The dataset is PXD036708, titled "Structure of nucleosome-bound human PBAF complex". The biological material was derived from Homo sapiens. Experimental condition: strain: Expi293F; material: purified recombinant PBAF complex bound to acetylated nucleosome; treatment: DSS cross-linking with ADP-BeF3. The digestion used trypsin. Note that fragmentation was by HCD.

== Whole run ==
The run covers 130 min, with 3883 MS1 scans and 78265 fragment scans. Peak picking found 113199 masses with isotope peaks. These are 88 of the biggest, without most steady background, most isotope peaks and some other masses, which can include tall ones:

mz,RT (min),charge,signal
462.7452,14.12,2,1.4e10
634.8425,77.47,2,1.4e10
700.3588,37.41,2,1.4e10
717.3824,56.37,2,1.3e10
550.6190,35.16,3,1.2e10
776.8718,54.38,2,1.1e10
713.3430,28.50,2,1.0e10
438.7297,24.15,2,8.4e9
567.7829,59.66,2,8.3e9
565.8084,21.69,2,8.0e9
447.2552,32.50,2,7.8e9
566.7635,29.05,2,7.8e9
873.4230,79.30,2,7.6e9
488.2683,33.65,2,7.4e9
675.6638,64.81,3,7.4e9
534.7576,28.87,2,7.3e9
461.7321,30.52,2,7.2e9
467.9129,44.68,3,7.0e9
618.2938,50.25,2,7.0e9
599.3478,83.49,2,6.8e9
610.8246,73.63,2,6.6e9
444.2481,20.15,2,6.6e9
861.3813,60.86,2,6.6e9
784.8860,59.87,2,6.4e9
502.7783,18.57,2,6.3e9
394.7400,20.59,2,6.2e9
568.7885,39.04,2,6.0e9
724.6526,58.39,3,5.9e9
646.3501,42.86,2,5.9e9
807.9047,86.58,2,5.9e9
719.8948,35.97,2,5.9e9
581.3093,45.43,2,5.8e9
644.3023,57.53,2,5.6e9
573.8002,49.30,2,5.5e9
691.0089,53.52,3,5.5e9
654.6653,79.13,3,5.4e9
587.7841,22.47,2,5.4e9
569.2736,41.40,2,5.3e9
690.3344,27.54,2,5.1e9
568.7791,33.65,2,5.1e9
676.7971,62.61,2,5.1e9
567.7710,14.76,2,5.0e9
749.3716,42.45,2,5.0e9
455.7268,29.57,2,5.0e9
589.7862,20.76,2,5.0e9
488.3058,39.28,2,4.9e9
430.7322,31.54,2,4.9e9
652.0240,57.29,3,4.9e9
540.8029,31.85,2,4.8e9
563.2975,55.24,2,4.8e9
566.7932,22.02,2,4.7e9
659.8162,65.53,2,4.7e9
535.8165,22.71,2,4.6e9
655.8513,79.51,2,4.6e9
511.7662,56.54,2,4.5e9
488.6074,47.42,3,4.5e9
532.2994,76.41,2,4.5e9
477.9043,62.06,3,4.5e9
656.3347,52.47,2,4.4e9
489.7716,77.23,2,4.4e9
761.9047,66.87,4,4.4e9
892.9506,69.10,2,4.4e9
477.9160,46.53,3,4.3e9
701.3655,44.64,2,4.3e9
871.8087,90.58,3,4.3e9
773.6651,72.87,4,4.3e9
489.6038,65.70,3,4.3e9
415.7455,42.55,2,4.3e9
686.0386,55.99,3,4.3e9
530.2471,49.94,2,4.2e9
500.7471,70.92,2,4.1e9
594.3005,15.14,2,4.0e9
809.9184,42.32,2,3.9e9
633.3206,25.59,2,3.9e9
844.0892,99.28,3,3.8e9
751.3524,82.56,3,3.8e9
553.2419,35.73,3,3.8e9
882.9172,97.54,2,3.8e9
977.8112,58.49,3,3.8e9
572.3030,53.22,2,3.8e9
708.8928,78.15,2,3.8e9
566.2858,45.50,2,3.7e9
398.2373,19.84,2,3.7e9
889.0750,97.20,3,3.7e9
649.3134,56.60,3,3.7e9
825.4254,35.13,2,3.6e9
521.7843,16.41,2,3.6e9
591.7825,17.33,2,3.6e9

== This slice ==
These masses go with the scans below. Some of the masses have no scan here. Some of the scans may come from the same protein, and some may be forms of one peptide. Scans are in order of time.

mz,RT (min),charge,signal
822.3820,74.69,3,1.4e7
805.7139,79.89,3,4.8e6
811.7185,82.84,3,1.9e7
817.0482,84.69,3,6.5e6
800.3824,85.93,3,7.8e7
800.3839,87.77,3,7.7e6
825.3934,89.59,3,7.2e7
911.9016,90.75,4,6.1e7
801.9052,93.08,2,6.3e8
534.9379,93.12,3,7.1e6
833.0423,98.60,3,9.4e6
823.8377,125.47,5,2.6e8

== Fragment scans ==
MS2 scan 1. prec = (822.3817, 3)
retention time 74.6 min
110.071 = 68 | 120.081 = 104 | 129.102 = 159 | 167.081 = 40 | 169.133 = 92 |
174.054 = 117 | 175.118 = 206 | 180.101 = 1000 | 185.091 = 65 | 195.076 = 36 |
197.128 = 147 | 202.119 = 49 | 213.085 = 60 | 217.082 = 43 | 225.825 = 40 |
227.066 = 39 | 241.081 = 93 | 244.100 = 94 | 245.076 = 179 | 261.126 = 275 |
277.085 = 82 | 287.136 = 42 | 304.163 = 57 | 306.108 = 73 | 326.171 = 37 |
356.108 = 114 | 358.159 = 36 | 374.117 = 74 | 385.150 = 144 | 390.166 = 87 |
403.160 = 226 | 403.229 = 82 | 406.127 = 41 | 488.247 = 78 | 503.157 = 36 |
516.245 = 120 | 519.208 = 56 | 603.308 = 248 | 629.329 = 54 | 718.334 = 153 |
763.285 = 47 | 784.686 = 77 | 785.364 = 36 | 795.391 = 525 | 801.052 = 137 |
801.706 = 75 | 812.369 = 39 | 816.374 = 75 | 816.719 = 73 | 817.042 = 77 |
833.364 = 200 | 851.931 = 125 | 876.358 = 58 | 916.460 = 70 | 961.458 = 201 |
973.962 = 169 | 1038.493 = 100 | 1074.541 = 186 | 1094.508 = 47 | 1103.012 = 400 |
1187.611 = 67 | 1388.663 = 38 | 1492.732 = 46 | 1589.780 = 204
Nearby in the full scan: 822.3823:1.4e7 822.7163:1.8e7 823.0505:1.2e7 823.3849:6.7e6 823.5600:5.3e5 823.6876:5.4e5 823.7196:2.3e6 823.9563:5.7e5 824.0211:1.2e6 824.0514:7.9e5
Best candidate: LM[Oxidation]EEDELPSW[Dioxidation]IIKDDAEVER
Match confidence: fairly high, 90%
Could also be: nothing close
Fragment ions: PS-18 internal = 167.081; y(1) = 175.118; PS internal = 185.091; b(2)-64 = 197.128; y(3)(2+) = 202.119; ED-28 internal = 217.082; ED-18 internal = 227.066; ED internal = 245.076; b(2) = 261.126; M[Oxidation]E internal = 277.085; y(2)-17 = 287.136; y(2) = 304.163; SW[Dioxidation] internal = 306.108; b(3)-64 = 326.171; EED-18 internal = 356.108; DEL internal = 358.159; EED internal = 374.117; PSW[Dioxidation]-18 internal = 385.150; b(3) = 390.166; PSW[Dioxidation] internal = 403.160; y(3) = 403.229; M[Oxidation]EE internal = 406.127; EEDE internal = 503.157; LPSW[Dioxidation] internal = 516.245; b(4) = 519.208; y(5) = 603.308; PSW[Dioxidation]II internal = 629.329; y(6) = 718.334; b(6) = 763.285; y(19)(3+) = 784.686; y(13)(2+) = 795.391; prec-64(3+) = 801.052; b(7)-64 = 812.369; prec-18(3+) = 816.374; prec-17(3+) = 816.719; y(7) = 833.364; y(14)(2+) = 851.931; b(7) = 876.358; y(15)(2+) = 916.460; y(8) = 961.458; y(16)(2+) = 973.962; y(17)(2+) = 1038.493; y(9) = 1074.541; y(18)-17(2+) = 1094.508; y(18)(2+) = 1103.012; y(10) = 1187.611; y(11)-17 = 1388.663; y(12) = 1492.732; y(13) = 1589.780

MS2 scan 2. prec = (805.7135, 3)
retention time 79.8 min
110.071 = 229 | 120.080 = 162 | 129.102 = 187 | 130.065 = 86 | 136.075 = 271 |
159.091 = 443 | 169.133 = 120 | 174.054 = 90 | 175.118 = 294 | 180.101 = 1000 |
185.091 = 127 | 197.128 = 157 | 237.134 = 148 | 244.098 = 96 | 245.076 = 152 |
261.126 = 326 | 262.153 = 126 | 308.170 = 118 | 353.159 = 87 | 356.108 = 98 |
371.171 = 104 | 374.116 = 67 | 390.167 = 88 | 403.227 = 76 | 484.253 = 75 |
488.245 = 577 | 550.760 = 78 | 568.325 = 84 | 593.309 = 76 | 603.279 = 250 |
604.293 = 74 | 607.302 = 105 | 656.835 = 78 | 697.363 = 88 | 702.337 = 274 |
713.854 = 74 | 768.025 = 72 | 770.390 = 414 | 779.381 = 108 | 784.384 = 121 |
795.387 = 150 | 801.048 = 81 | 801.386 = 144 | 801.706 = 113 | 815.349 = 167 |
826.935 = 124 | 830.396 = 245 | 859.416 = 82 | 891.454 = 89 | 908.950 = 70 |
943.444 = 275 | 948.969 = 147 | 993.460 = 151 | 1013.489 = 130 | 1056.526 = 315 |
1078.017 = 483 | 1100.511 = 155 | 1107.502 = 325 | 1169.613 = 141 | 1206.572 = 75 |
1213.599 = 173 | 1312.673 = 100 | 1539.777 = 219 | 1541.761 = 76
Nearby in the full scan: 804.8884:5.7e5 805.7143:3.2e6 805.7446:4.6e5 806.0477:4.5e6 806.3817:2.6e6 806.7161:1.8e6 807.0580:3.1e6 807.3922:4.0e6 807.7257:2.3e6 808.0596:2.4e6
Best candidate: LM[Oxidation]EEDELPSWIIKD[Dehydrated]DAEVER
Match confidence: very low, 35%
Could also be: LM[Oxidation]EEDELPSWIIKDD[Dehydrated]AEVER, very low, 35%; LM[Oxidation]EEDELPSWIIKDDAE[Dehydrated]VER, very low, 15%
Fragment ions for the first candidate: immonium W = 159.091; y(1) = 175.118; b(2)-64 = 197.128; b(2) = 261.126; PSW-18 internal = 353.159; EED-18 internal = 356.108; PSW internal = 371.171; EED internal = 374.116; b(3) = 390.167; y(3) = 403.227; LPSW internal = 484.253; y(19)(3+) = 768.025; y(13)(2+) = 770.390; prec-64(3+) = 784.384; y(7) = 815.349; y(14)(2+) = 826.935; y(15)(2+) = 891.454; y(8) = 943.444; y(16)(2+) = 948.969; y(17)(2+) = 1013.489; y(9) = 1056.526; y(18)(2+) = 1078.017; y(10) = 1169.613; y(13) = 1539.777

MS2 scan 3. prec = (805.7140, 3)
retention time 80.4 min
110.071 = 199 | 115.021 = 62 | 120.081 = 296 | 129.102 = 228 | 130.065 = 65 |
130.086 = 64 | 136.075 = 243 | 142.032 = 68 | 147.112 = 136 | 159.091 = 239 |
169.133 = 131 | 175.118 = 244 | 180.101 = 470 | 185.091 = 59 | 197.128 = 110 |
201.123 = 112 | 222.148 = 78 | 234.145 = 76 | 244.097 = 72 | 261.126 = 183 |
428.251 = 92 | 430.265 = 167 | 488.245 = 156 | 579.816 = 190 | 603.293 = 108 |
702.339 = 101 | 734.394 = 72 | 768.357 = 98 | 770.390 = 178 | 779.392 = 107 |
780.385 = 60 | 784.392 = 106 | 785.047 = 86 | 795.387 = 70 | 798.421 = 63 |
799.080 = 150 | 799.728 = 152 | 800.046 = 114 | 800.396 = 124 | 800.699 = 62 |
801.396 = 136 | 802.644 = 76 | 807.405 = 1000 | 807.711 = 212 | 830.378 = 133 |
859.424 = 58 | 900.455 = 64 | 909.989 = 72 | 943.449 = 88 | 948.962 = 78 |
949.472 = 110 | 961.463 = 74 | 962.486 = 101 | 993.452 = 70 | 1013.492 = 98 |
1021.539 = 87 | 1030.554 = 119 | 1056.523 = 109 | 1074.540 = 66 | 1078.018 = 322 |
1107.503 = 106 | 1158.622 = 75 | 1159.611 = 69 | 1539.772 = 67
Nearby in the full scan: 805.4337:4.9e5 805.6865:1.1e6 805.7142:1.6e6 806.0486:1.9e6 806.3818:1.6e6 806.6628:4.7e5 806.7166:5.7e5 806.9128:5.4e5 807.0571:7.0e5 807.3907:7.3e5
Best candidate: no confident match

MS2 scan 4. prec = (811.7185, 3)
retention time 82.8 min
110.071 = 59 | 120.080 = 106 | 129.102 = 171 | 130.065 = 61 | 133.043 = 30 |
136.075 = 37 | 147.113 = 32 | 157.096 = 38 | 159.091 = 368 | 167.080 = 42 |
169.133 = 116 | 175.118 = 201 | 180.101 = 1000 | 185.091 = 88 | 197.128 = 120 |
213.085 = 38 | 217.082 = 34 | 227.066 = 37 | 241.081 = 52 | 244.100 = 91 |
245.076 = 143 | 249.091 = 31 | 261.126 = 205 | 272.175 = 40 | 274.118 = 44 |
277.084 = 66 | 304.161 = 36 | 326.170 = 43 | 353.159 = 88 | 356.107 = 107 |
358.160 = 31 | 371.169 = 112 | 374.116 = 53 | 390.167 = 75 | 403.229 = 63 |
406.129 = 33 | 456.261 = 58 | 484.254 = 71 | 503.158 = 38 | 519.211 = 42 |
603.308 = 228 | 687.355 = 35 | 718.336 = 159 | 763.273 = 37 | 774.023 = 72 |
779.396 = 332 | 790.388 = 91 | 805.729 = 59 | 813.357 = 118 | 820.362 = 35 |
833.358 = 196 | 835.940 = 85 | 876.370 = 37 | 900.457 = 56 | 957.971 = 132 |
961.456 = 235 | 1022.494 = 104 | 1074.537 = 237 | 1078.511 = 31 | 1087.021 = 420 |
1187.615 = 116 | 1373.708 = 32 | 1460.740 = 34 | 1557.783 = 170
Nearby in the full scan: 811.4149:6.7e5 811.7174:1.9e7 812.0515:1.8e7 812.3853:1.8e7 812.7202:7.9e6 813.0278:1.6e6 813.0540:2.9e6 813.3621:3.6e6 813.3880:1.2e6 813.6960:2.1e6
Relative to scan 1, this peptide measures about 31.99 Da lighter. Recurring here: that scan's y(2), y(3), y(5), y(6), y(7), y(8), y(9) and y(10). Moved by the same mass, divided by the ion's charge: that scan's y(12) to 1460.740, y(13) to 1557.783, y(13)(2+) to 779.396, y(14)(2+) to 835.940, y(15)(2+) to 900.457.
Best candidate: LM[Oxidation]EEDELPSWIIKDDAEVER
Match confidence: high, 99%
Could also be: nothing close
Fragment ions: PS-28 internal = 157.096; immonium W = 159.091; PS-18 internal = 167.080; y(1) = 175.118; PS internal = 185.091; b(2)-64 = 197.128; ED-28 internal = 217.082; ED-18 internal = 227.066; ED internal = 245.076; M[Oxidation]E-28 internal = 249.091; b(2) = 261.126; SW internal = 274.118; M[Oxidation]E internal = 277.084; y(2) = 304.161; b(3)-64 = 326.170; PSW-18 internal = 353.159; EED-18 internal = 356.107; DEL internal = 358.160; PSW internal = 371.169; EED internal = 374.116; b(3) = 390.167; y(3) = 403.229; M[Oxidation]EE internal = 406.129; LPSW internal = 484.254; EEDE internal = 503.158; b(4) = 519.211; y(5) = 603.308; y(11)(2+) = 687.355; y(6) = 718.336; b(6) = 763.273; y(19)(3+) = 774.023; y(13)(2+) = 779.396; prec-64(3+) = 790.388; y(7) = 833.358; y(14)(2+) = 835.940; b(7) = 876.370; y(15)(2+) = 900.457; y(16)(2+) = 957.971; y(8) = 961.456; y(17)(2+) = 1022.494; y(9) = 1074.537; y(18)-17(2+) = 1078.511; y(18)(2+) = 1087.021; y(10) = 1187.615; y(11) = 1373.708; y(12) = 1460.740; y(13) = 1557.783

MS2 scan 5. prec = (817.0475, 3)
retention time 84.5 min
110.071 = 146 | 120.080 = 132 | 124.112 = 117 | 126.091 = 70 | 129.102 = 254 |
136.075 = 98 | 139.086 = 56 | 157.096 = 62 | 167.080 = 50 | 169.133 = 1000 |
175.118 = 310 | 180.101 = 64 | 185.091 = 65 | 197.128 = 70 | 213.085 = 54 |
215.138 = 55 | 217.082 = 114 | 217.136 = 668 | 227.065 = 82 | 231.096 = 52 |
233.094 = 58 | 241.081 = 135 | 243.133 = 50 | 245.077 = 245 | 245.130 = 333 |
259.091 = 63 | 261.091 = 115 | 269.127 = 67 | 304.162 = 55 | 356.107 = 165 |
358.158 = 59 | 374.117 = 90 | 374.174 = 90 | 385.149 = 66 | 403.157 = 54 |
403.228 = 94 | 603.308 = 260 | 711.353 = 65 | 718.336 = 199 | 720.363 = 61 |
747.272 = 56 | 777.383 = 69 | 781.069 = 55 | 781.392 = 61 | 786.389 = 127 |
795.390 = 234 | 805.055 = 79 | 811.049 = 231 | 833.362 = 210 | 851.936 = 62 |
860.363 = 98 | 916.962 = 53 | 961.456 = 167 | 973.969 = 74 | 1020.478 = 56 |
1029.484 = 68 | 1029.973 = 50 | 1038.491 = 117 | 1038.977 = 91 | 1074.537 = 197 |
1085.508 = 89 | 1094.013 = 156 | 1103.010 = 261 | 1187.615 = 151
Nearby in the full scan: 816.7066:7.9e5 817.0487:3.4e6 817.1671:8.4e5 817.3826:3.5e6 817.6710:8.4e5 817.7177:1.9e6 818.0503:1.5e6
Relative to scan 1, the neutral mass is about 16.00 Da lighter. Shared peaks include scan 1's y(8), y(9), y(10), y(13)(2+), y(14)(2+), y(16)(2+), y(17)(2+) and y(18)(2+). Shifted by that mass: that scan's b(2) to 245.130, b(3) to 374.174, b(7) to 860.363.
Best candidate: LMEEDELPSW[Dioxidation]IIKDDAEVER
Match confidence: fairly high, 85%
Could also be: another sequence or form, very low, 15%
Fragment ions: PS-28 internal = 157.096; PS-18 internal = 167.080; y(1) = 175.118; PS internal = 185.091; EL-28 internal = 215.138; ED-28 internal = 217.082; a(2) = 217.136; ED-18 internal = 227.065; EE-28 internal = 231.096; ME-28 internal = 233.094; EE-18 internal = 241.081; EL internal = 243.133; ED internal = 245.077; b(2) = 245.130; EE internal = 259.091; ME internal = 261.091; y(2) = 304.162; EED-18 internal = 356.107; DEL internal = 358.158; EED internal = 374.117; b(3) = 374.174; PSW[Dioxidation]-18 internal = 385.149; PSW[Dioxidation] internal = 403.157; y(3) = 403.228; y(5) = 603.308; y(6) = 718.336; y(13)-18(2+) = 786.389; y(13)(2+) = 795.390; prec-18(3+) = 811.049; y(7) = 833.362; y(14)(2+) = 851.936; b(7) = 860.363; y(8) = 961.456; y(16)(2+) = 973.969; y(17)-18(2+) = 1029.484; y(17)-17(2+) = 1029.973; y(17)(2+) = 1038.491; y(9) = 1074.537; y(18)-18(2+) = 1094.013; y(18)(2+) = 1103.010; y(10) = 1187.615

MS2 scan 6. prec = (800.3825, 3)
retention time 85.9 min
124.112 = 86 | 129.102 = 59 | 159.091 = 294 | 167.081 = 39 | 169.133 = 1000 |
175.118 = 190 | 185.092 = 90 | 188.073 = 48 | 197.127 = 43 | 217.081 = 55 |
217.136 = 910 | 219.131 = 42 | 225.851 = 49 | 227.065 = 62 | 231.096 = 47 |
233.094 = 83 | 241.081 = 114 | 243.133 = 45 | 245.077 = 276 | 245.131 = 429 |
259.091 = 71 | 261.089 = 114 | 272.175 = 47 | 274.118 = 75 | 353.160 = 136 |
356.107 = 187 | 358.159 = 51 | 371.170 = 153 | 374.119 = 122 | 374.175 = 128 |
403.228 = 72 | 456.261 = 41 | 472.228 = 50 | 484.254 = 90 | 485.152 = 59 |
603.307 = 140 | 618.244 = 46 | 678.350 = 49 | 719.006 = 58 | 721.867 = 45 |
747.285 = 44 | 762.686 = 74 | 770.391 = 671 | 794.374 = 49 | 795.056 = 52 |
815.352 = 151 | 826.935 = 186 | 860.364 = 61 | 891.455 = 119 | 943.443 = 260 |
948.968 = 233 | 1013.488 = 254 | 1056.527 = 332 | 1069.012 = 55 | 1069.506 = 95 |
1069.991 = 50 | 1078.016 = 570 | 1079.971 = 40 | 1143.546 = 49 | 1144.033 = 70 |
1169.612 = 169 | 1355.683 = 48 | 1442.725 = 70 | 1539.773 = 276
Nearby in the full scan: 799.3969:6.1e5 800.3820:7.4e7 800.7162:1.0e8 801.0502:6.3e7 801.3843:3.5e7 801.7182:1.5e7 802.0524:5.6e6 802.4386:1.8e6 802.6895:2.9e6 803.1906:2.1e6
Best candidate: LMEEDELPSWIIKD[Dehydrated]DAEVER
Match confidence: low, 45%
Could also be: LMEEDELPSWIIKDD[Dehydrated]AEVER, low, 45%
Fragment ions for the first candidate: immonium W = 159.091; PS-18 internal = 167.081; y(1) = 175.118; PS internal = 185.092; ED-28 internal = 217.081; a(2) = 217.136; ED-18 internal = 227.065; EE-28 internal = 231.096; ME-28 internal = 233.094; EE-18 internal = 241.081; EL internal = 243.133; ED internal = 245.077; b(2) = 245.131; EE internal = 259.091; ME internal = 261.089; SW internal = 274.118; PSW-18 internal = 353.160; EED-18 internal = 356.107; DEL internal = 358.159; PSW internal = 371.170; EED internal = 374.119; b(3) = 374.175; y(3) = 403.228; y(8)(2+) = 472.228; LPSW internal = 484.254; y(5) = 603.307; b(5) = 618.244; y(11)(2+) = 678.350; y(18)(3+) = 719.006; y(12)(2+) = 721.867; b(6) = 747.285; y(19)(3+) = 762.686; y(13)(2+) = 770.391; prec-18(3+) = 794.374; y(7) = 815.352; y(14)(2+) = 826.935; b(7) = 860.364; y(15)(2+) = 891.455; y(8) = 943.443; y(16)(2+) = 948.968; y(17)(2+) = 1013.488; y(9) = 1056.527; y(18)-18(2+) = 1069.012; y(18)-17(2+) = 1069.506; y(18)(2+) = 1078.016; y(10) = 1169.612; y(11) = 1355.683; y(12) = 1442.725; y(13) = 1539.773

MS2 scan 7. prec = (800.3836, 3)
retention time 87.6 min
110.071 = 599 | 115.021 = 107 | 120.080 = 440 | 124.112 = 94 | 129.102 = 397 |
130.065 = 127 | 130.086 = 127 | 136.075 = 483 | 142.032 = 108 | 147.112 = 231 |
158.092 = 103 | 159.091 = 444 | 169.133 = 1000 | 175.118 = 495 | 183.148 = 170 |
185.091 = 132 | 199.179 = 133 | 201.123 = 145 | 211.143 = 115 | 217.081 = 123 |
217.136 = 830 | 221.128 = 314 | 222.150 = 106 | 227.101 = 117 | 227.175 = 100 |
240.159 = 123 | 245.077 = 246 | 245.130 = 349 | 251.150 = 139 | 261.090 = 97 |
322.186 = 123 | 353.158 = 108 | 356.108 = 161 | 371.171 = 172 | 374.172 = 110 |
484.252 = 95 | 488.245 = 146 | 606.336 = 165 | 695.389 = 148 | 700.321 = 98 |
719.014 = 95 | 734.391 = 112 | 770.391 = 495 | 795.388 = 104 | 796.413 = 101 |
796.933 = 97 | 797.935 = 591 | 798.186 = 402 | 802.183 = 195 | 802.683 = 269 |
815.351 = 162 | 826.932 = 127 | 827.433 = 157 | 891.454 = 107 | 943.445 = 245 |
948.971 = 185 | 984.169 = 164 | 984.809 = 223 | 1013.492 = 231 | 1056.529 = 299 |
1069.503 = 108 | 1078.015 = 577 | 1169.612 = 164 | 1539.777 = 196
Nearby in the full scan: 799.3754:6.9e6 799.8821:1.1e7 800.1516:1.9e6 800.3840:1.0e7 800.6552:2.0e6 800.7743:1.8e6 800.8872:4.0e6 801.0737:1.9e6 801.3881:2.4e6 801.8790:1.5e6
Best candidate: LMEEDELPSWIIKDD[Dehydrated]AEVER
Match confidence: low, 45%
Could also be: LMEEDELPSWIIKDDAE[Dehydrated]VER, very low, 20%; LMEEDELPSWIIKDDAEVE[Dehydrated]R, very low, 20%; another sequence or form, very low, 15%
Fragment ions for the first candidate: y(1)-17 = 158.092; immonium W = 159.091; y(1) = 175.118; a(2) = 217.136; b(2) = 245.130; PSW-18 internal = 353.158; PSW internal = 371.171; b(3) = 374.172; LPSW internal = 484.252; y(6) = 700.321; y(18)(3+) = 719.014; y(13)(2+) = 770.391; y(7) = 815.351; y(14)(2+) = 826.932; y(14)(2+) isotope = 827.433; y(15)(2+) = 891.454; y(8) = 943.445; y(16)(2+) = 948.971; y(17)(2+) = 1013.492; y(9) = 1056.529; y(18)-17(2+) = 1069.503; y(18)(2+) = 1078.015; y(10) = 1169.612; y(13) = 1539.777

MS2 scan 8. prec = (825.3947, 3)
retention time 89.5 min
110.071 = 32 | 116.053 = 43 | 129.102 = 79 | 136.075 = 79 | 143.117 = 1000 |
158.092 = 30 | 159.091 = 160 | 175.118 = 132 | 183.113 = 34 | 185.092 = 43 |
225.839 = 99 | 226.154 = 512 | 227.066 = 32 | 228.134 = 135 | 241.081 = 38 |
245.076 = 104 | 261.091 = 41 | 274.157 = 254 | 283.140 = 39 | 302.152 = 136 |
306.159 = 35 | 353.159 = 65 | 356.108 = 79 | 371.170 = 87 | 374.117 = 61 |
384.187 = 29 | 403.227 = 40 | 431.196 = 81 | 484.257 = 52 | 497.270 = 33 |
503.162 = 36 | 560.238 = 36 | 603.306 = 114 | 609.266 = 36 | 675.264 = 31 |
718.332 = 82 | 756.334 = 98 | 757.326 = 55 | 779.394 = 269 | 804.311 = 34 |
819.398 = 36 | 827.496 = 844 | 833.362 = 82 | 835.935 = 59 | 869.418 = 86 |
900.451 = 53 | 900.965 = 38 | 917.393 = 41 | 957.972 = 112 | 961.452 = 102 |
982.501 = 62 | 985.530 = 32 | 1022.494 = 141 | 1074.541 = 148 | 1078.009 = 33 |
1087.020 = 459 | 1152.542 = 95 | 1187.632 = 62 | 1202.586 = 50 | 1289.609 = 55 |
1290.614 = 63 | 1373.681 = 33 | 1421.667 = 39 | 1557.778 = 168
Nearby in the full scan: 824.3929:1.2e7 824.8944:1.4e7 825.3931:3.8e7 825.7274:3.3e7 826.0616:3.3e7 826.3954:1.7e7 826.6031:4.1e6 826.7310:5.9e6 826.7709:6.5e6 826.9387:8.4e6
Relative to scan 5, this peptide measures about 25.04 Da heavier. Recurring here: scan 5's y(1), y(3), y(5), y(6), y(7), y(8), y(9) and y(10).
Best candidate: [Carbamidomethyl]-LMEEDELPSWIIKDDAEVER
Match confidence: medium, 70%
Could also be: LM[Carbamidomethyl]EEDELPSWIIKDDAEVER, very low, 10%; another sequence or form, very low, 20%
Fragment ions for the first candidate: a(1) = 143.117; y(1)-17 = 158.092; immonium W = 159.091; y(1) = 175.118; PS internal = 185.092; ED-18 internal = 227.066; ED internal = 245.076; ME internal = 261.091; a(2) = 274.157; b(2) = 302.152; PSW-18 internal = 353.159; EED-18 internal = 356.108; PSW internal = 371.170; EED internal = 374.117; y(3) = 403.227; b(3) = 431.196; LPSW internal = 484.257; EEDE internal = 503.162; b(4) = 560.238; y(5) = 603.306; b(5) = 675.264; y(6) = 718.332; y(13)(2+) = 779.394; b(6) = 804.311; prec-18(3+) = 819.398; y(7) = 833.362; y(14)(2+) = 835.935; y(15)(2+) = 900.451; b(7) = 917.393; y(16)(2+) = 957.972; y(8) = 961.452; y(17)(2+) = 1022.494; y(9) = 1074.541; y(18)-18(2+) = 1078.009; y(18)(2+) = 1087.020; y(19)(2+) = 1152.542; y(10) = 1187.632; y(11) = 1373.681; y(13) = 1557.778

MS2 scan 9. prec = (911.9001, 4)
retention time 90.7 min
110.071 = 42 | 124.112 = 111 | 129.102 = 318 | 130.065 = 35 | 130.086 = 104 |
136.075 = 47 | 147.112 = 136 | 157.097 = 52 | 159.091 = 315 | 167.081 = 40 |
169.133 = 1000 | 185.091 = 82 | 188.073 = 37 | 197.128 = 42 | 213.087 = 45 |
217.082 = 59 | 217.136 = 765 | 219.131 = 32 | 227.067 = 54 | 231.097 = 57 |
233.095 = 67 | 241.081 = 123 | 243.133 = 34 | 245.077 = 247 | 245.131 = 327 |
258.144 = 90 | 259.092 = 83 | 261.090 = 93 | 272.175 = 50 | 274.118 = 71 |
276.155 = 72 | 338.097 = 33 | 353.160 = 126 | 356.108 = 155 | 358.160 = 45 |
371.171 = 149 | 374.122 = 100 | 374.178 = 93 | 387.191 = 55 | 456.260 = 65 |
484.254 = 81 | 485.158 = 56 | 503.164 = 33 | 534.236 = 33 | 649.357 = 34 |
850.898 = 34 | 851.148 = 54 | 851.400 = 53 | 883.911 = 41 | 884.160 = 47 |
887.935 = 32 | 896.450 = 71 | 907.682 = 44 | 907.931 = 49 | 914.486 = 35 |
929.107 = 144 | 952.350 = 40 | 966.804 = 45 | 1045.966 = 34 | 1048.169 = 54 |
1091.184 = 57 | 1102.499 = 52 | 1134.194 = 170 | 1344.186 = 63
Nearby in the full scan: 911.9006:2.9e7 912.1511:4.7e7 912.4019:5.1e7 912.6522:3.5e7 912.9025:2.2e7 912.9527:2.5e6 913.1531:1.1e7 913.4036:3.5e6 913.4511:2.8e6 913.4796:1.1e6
Best candidate: LMEEDELPSWIIKDDAEVERLT[Phospho]C[Carbamidomethyl]EEEEEK
Match confidence: medium, 75%
Could also be: LMEEDELPS[Phospho]WIIKDDAEVERLTC[Carbamidomethyl]EEEEEK, very low, 5%; another sequence or form, very low, 20%
Fragment ions for the first candidate: y(1)-18 = 129.102; y(1)-17 = 130.086; y(1) = 147.112; immonium W = 159.091; a(2) = 217.136; b(2) = 245.131; y(2)-18 = 258.144; y(2) = 276.155; PSW-18 internal = 353.160; EED-18 internal = 356.108; DEL internal = 358.160; PSW internal = 371.171; EED internal = 374.122; b(3) = 374.178; y(3)-18 = 387.191; LPSW internal = 484.254; EEDE internal = 503.164; y(4) = 534.236; b(15)(2+) = 907.931; y(7) = 952.350; y(17)-98(2+) = 1045.966; y(18)-98(2+) = 1102.499

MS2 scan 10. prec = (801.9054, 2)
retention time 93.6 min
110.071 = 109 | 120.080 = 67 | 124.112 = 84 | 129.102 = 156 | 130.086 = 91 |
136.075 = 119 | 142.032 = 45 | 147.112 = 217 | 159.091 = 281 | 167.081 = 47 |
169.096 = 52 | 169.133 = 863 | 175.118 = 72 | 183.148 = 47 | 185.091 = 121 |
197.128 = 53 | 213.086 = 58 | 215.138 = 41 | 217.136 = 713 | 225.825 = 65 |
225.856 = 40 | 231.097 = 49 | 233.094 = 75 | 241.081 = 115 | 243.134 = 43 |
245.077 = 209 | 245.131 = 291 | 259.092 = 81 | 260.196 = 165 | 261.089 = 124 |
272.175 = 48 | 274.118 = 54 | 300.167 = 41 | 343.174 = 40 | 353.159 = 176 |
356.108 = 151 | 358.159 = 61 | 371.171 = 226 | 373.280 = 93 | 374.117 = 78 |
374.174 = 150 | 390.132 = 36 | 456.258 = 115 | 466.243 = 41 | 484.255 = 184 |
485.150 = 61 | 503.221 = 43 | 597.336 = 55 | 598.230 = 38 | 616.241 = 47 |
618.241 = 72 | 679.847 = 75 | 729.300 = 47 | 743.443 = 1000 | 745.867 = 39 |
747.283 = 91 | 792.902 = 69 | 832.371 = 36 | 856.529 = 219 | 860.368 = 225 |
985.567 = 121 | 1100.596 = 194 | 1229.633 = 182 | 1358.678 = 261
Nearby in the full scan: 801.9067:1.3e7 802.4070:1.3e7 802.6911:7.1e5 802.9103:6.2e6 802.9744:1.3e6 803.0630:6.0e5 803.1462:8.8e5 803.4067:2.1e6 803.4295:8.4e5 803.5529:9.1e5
Relative to scan 5, this peptide measures about 846.32 Da lighter. Recurring here: that scan's b(2), b(3) and b(7). Shifted by that mass, divided by the ion's charge: scan 5's y(18)(2+) to 679.847 (y(11)(2+) here).
Best candidate: LMEEDELPSWIIK
Match confidence: high, 99%
Could also be: nothing close
Fragment ions: y(1)-18 = 129.102; y(1)-17 = 130.086; y(1) = 147.112; immonium W = 159.091; PS-18 internal = 167.081; PS internal = 185.091; EL-28 internal = 215.138; a(2) = 217.136; EE-28 internal = 231.097; ME-28 internal = 233.094; EE-18 internal = 241.081; EL internal = 243.134; ED internal = 245.077; b(2) = 245.131; EE internal = 259.092; y(2) = 260.196; ME internal = 261.089; WI-28 internal = 272.175; SW internal = 274.118; WI internal = 300.167; PSW-18 internal = 353.159; EED-18 internal = 356.108; DEL internal = 358.159; PSW internal = 371.171; y(3) = 373.280; EED internal = 374.117; b(3) = 374.174; MEE internal = 390.132; LPSW internal = 484.255; PSWII internal = 597.336; b(5) = 618.241; y(11)(2+) = 679.847; y(6) = 743.443; b(6) = 747.283; prec-18(2+) = 792.902; a(7) = 832.371; y(7) = 856.529; b(7) = 860.368; y(8) = 985.567; y(9) = 1100.596; y(10) = 1229.633; y(11) = 1358.678

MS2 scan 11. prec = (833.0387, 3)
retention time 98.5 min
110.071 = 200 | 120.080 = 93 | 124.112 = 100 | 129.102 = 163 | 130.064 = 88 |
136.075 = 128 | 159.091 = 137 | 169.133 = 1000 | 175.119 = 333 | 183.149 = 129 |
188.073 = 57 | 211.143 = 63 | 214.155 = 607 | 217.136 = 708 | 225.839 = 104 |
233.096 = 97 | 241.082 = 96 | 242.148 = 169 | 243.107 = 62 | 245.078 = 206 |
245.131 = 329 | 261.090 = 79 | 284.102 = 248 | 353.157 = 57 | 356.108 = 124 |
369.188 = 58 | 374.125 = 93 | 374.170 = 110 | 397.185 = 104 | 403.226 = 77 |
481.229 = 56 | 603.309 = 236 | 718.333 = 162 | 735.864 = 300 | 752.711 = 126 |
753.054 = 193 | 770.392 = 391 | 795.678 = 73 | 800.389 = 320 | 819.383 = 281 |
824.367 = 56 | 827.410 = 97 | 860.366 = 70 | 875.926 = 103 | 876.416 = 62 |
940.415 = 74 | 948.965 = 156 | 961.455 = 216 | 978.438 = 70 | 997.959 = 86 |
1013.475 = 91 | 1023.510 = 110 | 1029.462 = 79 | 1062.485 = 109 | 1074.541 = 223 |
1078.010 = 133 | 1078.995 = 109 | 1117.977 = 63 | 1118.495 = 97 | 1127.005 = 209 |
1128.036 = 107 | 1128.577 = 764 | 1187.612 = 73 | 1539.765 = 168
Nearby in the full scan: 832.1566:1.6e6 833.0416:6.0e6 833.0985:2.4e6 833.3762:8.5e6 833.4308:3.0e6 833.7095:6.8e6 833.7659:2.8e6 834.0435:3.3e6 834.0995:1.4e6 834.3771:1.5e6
Against scan 5, the neutral mass is about 47.97 Da heavier. Recurring here: that scan's b(7), y(1), y(3), y(5), y(6), y(8), y(9) and y(10). Moved by the same mass, divided by the ion's charge: that scan's y(13)(2+) to 819.383, y(14)(2+) to 875.926, y(16)(2+) to 997.959, y(17)(2+) to 1062.485, y(18)(2+) to 1127.005.
Best candidate: LMEEDELPS[Phospho]WIIKDDAEVER
Match confidence: fairly high, 95%
Could also be: nothing close
Fragment ions: immonium W = 159.091; y(1) = 175.119; LP-28 internal = 183.149; LP internal = 211.143; a(2) = 217.136; ME-28 internal = 233.096; ED internal = 245.078; b(2) = 245.131; ME internal = 261.090; b(3) = 374.170; y(3) = 403.226; y(8)(2+) = 481.229; y(5) = 603.309; y(6) = 718.333; y(13)-98(2+) = 770.392; prec-98(3+) = 800.389; y(13)(2+) = 819.383; b(13)-17(2+) = 824.367; b(7) = 860.366; y(14)(2+) = 875.926; y(16)-98(2+) = 948.965; y(8) = 961.455; y(16)(2+) = 997.959; y(17)-98(2+) = 1013.475; y(17)(2+) = 1062.485; y(9) = 1074.541; y(18)-98(2+) = 1078.010; y(18)-18(2+) = 1117.977; y(18)-17(2+) = 1118.495; y(18)(2+) = 1127.005; y(10) = 1187.612; y(13)-98 = 1539.765

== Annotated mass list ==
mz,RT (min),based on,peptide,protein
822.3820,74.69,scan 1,LM[Oxidation]EEDELPSW[Dioxidation]IIKDDAEVER,SMARCA4 (or a close relative)
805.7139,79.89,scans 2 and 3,LM[Oxidation]EEDELPSWIIKD[Dehydrated]DAEVER (site uncertain),SMARCA4 (or a close relative)
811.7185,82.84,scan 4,LM[Oxidation]EEDELPSWIIKDDAEVER,SMARCA4 (or a close relative)
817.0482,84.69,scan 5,LMEEDELPSW[Dioxidation]IIKDDAEVER,SMARCA4 (or a close relative)
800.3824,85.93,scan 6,LMEEDELPSWIIKD[Dehydrated]DAEVER (site uncertain),SMARCA4 (or a close relative)
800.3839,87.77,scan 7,LMEEDELPSWIIKDD[Dehydrated]AEVER (site uncertain),SMARCA4 (or a close relative)
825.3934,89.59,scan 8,[Carbamidomethyl]-LMEEDELPSWIIKDDAEVER (uncertain),"SMARCA4 (or a close relative), if the peptide is right"
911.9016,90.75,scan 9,LMEEDELPSWIIKDDAEVERLT[Phospho]C[Carbamidomethyl]EEEEEK (uncertain),"SMARCA4 (or a close relative), if the peptide is right"
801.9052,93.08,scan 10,LMEEDELPSWIIK,SMARCA4 (or a close relative)
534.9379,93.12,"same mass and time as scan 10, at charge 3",LMEEDELPSWIIK,SMARCA4 (or a close relative)
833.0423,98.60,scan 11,LMEEDELPS[Phospho]WIIKDDAEVER,SMARCA4 (or a close relative)
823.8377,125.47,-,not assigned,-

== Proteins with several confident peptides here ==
- Scans 1, 2, 4, 5, 6, 7, 10 and 11: 2 peptides of SWI/SNF-related matrix-associated actin-dependent regulator of chromatin subfamily A member 4 (SMARCA4, P51532). These scans cover residues 1337-1356 of its 1647 residues. Each could also come from a close relative. Scans 8 and 9 may belong here too.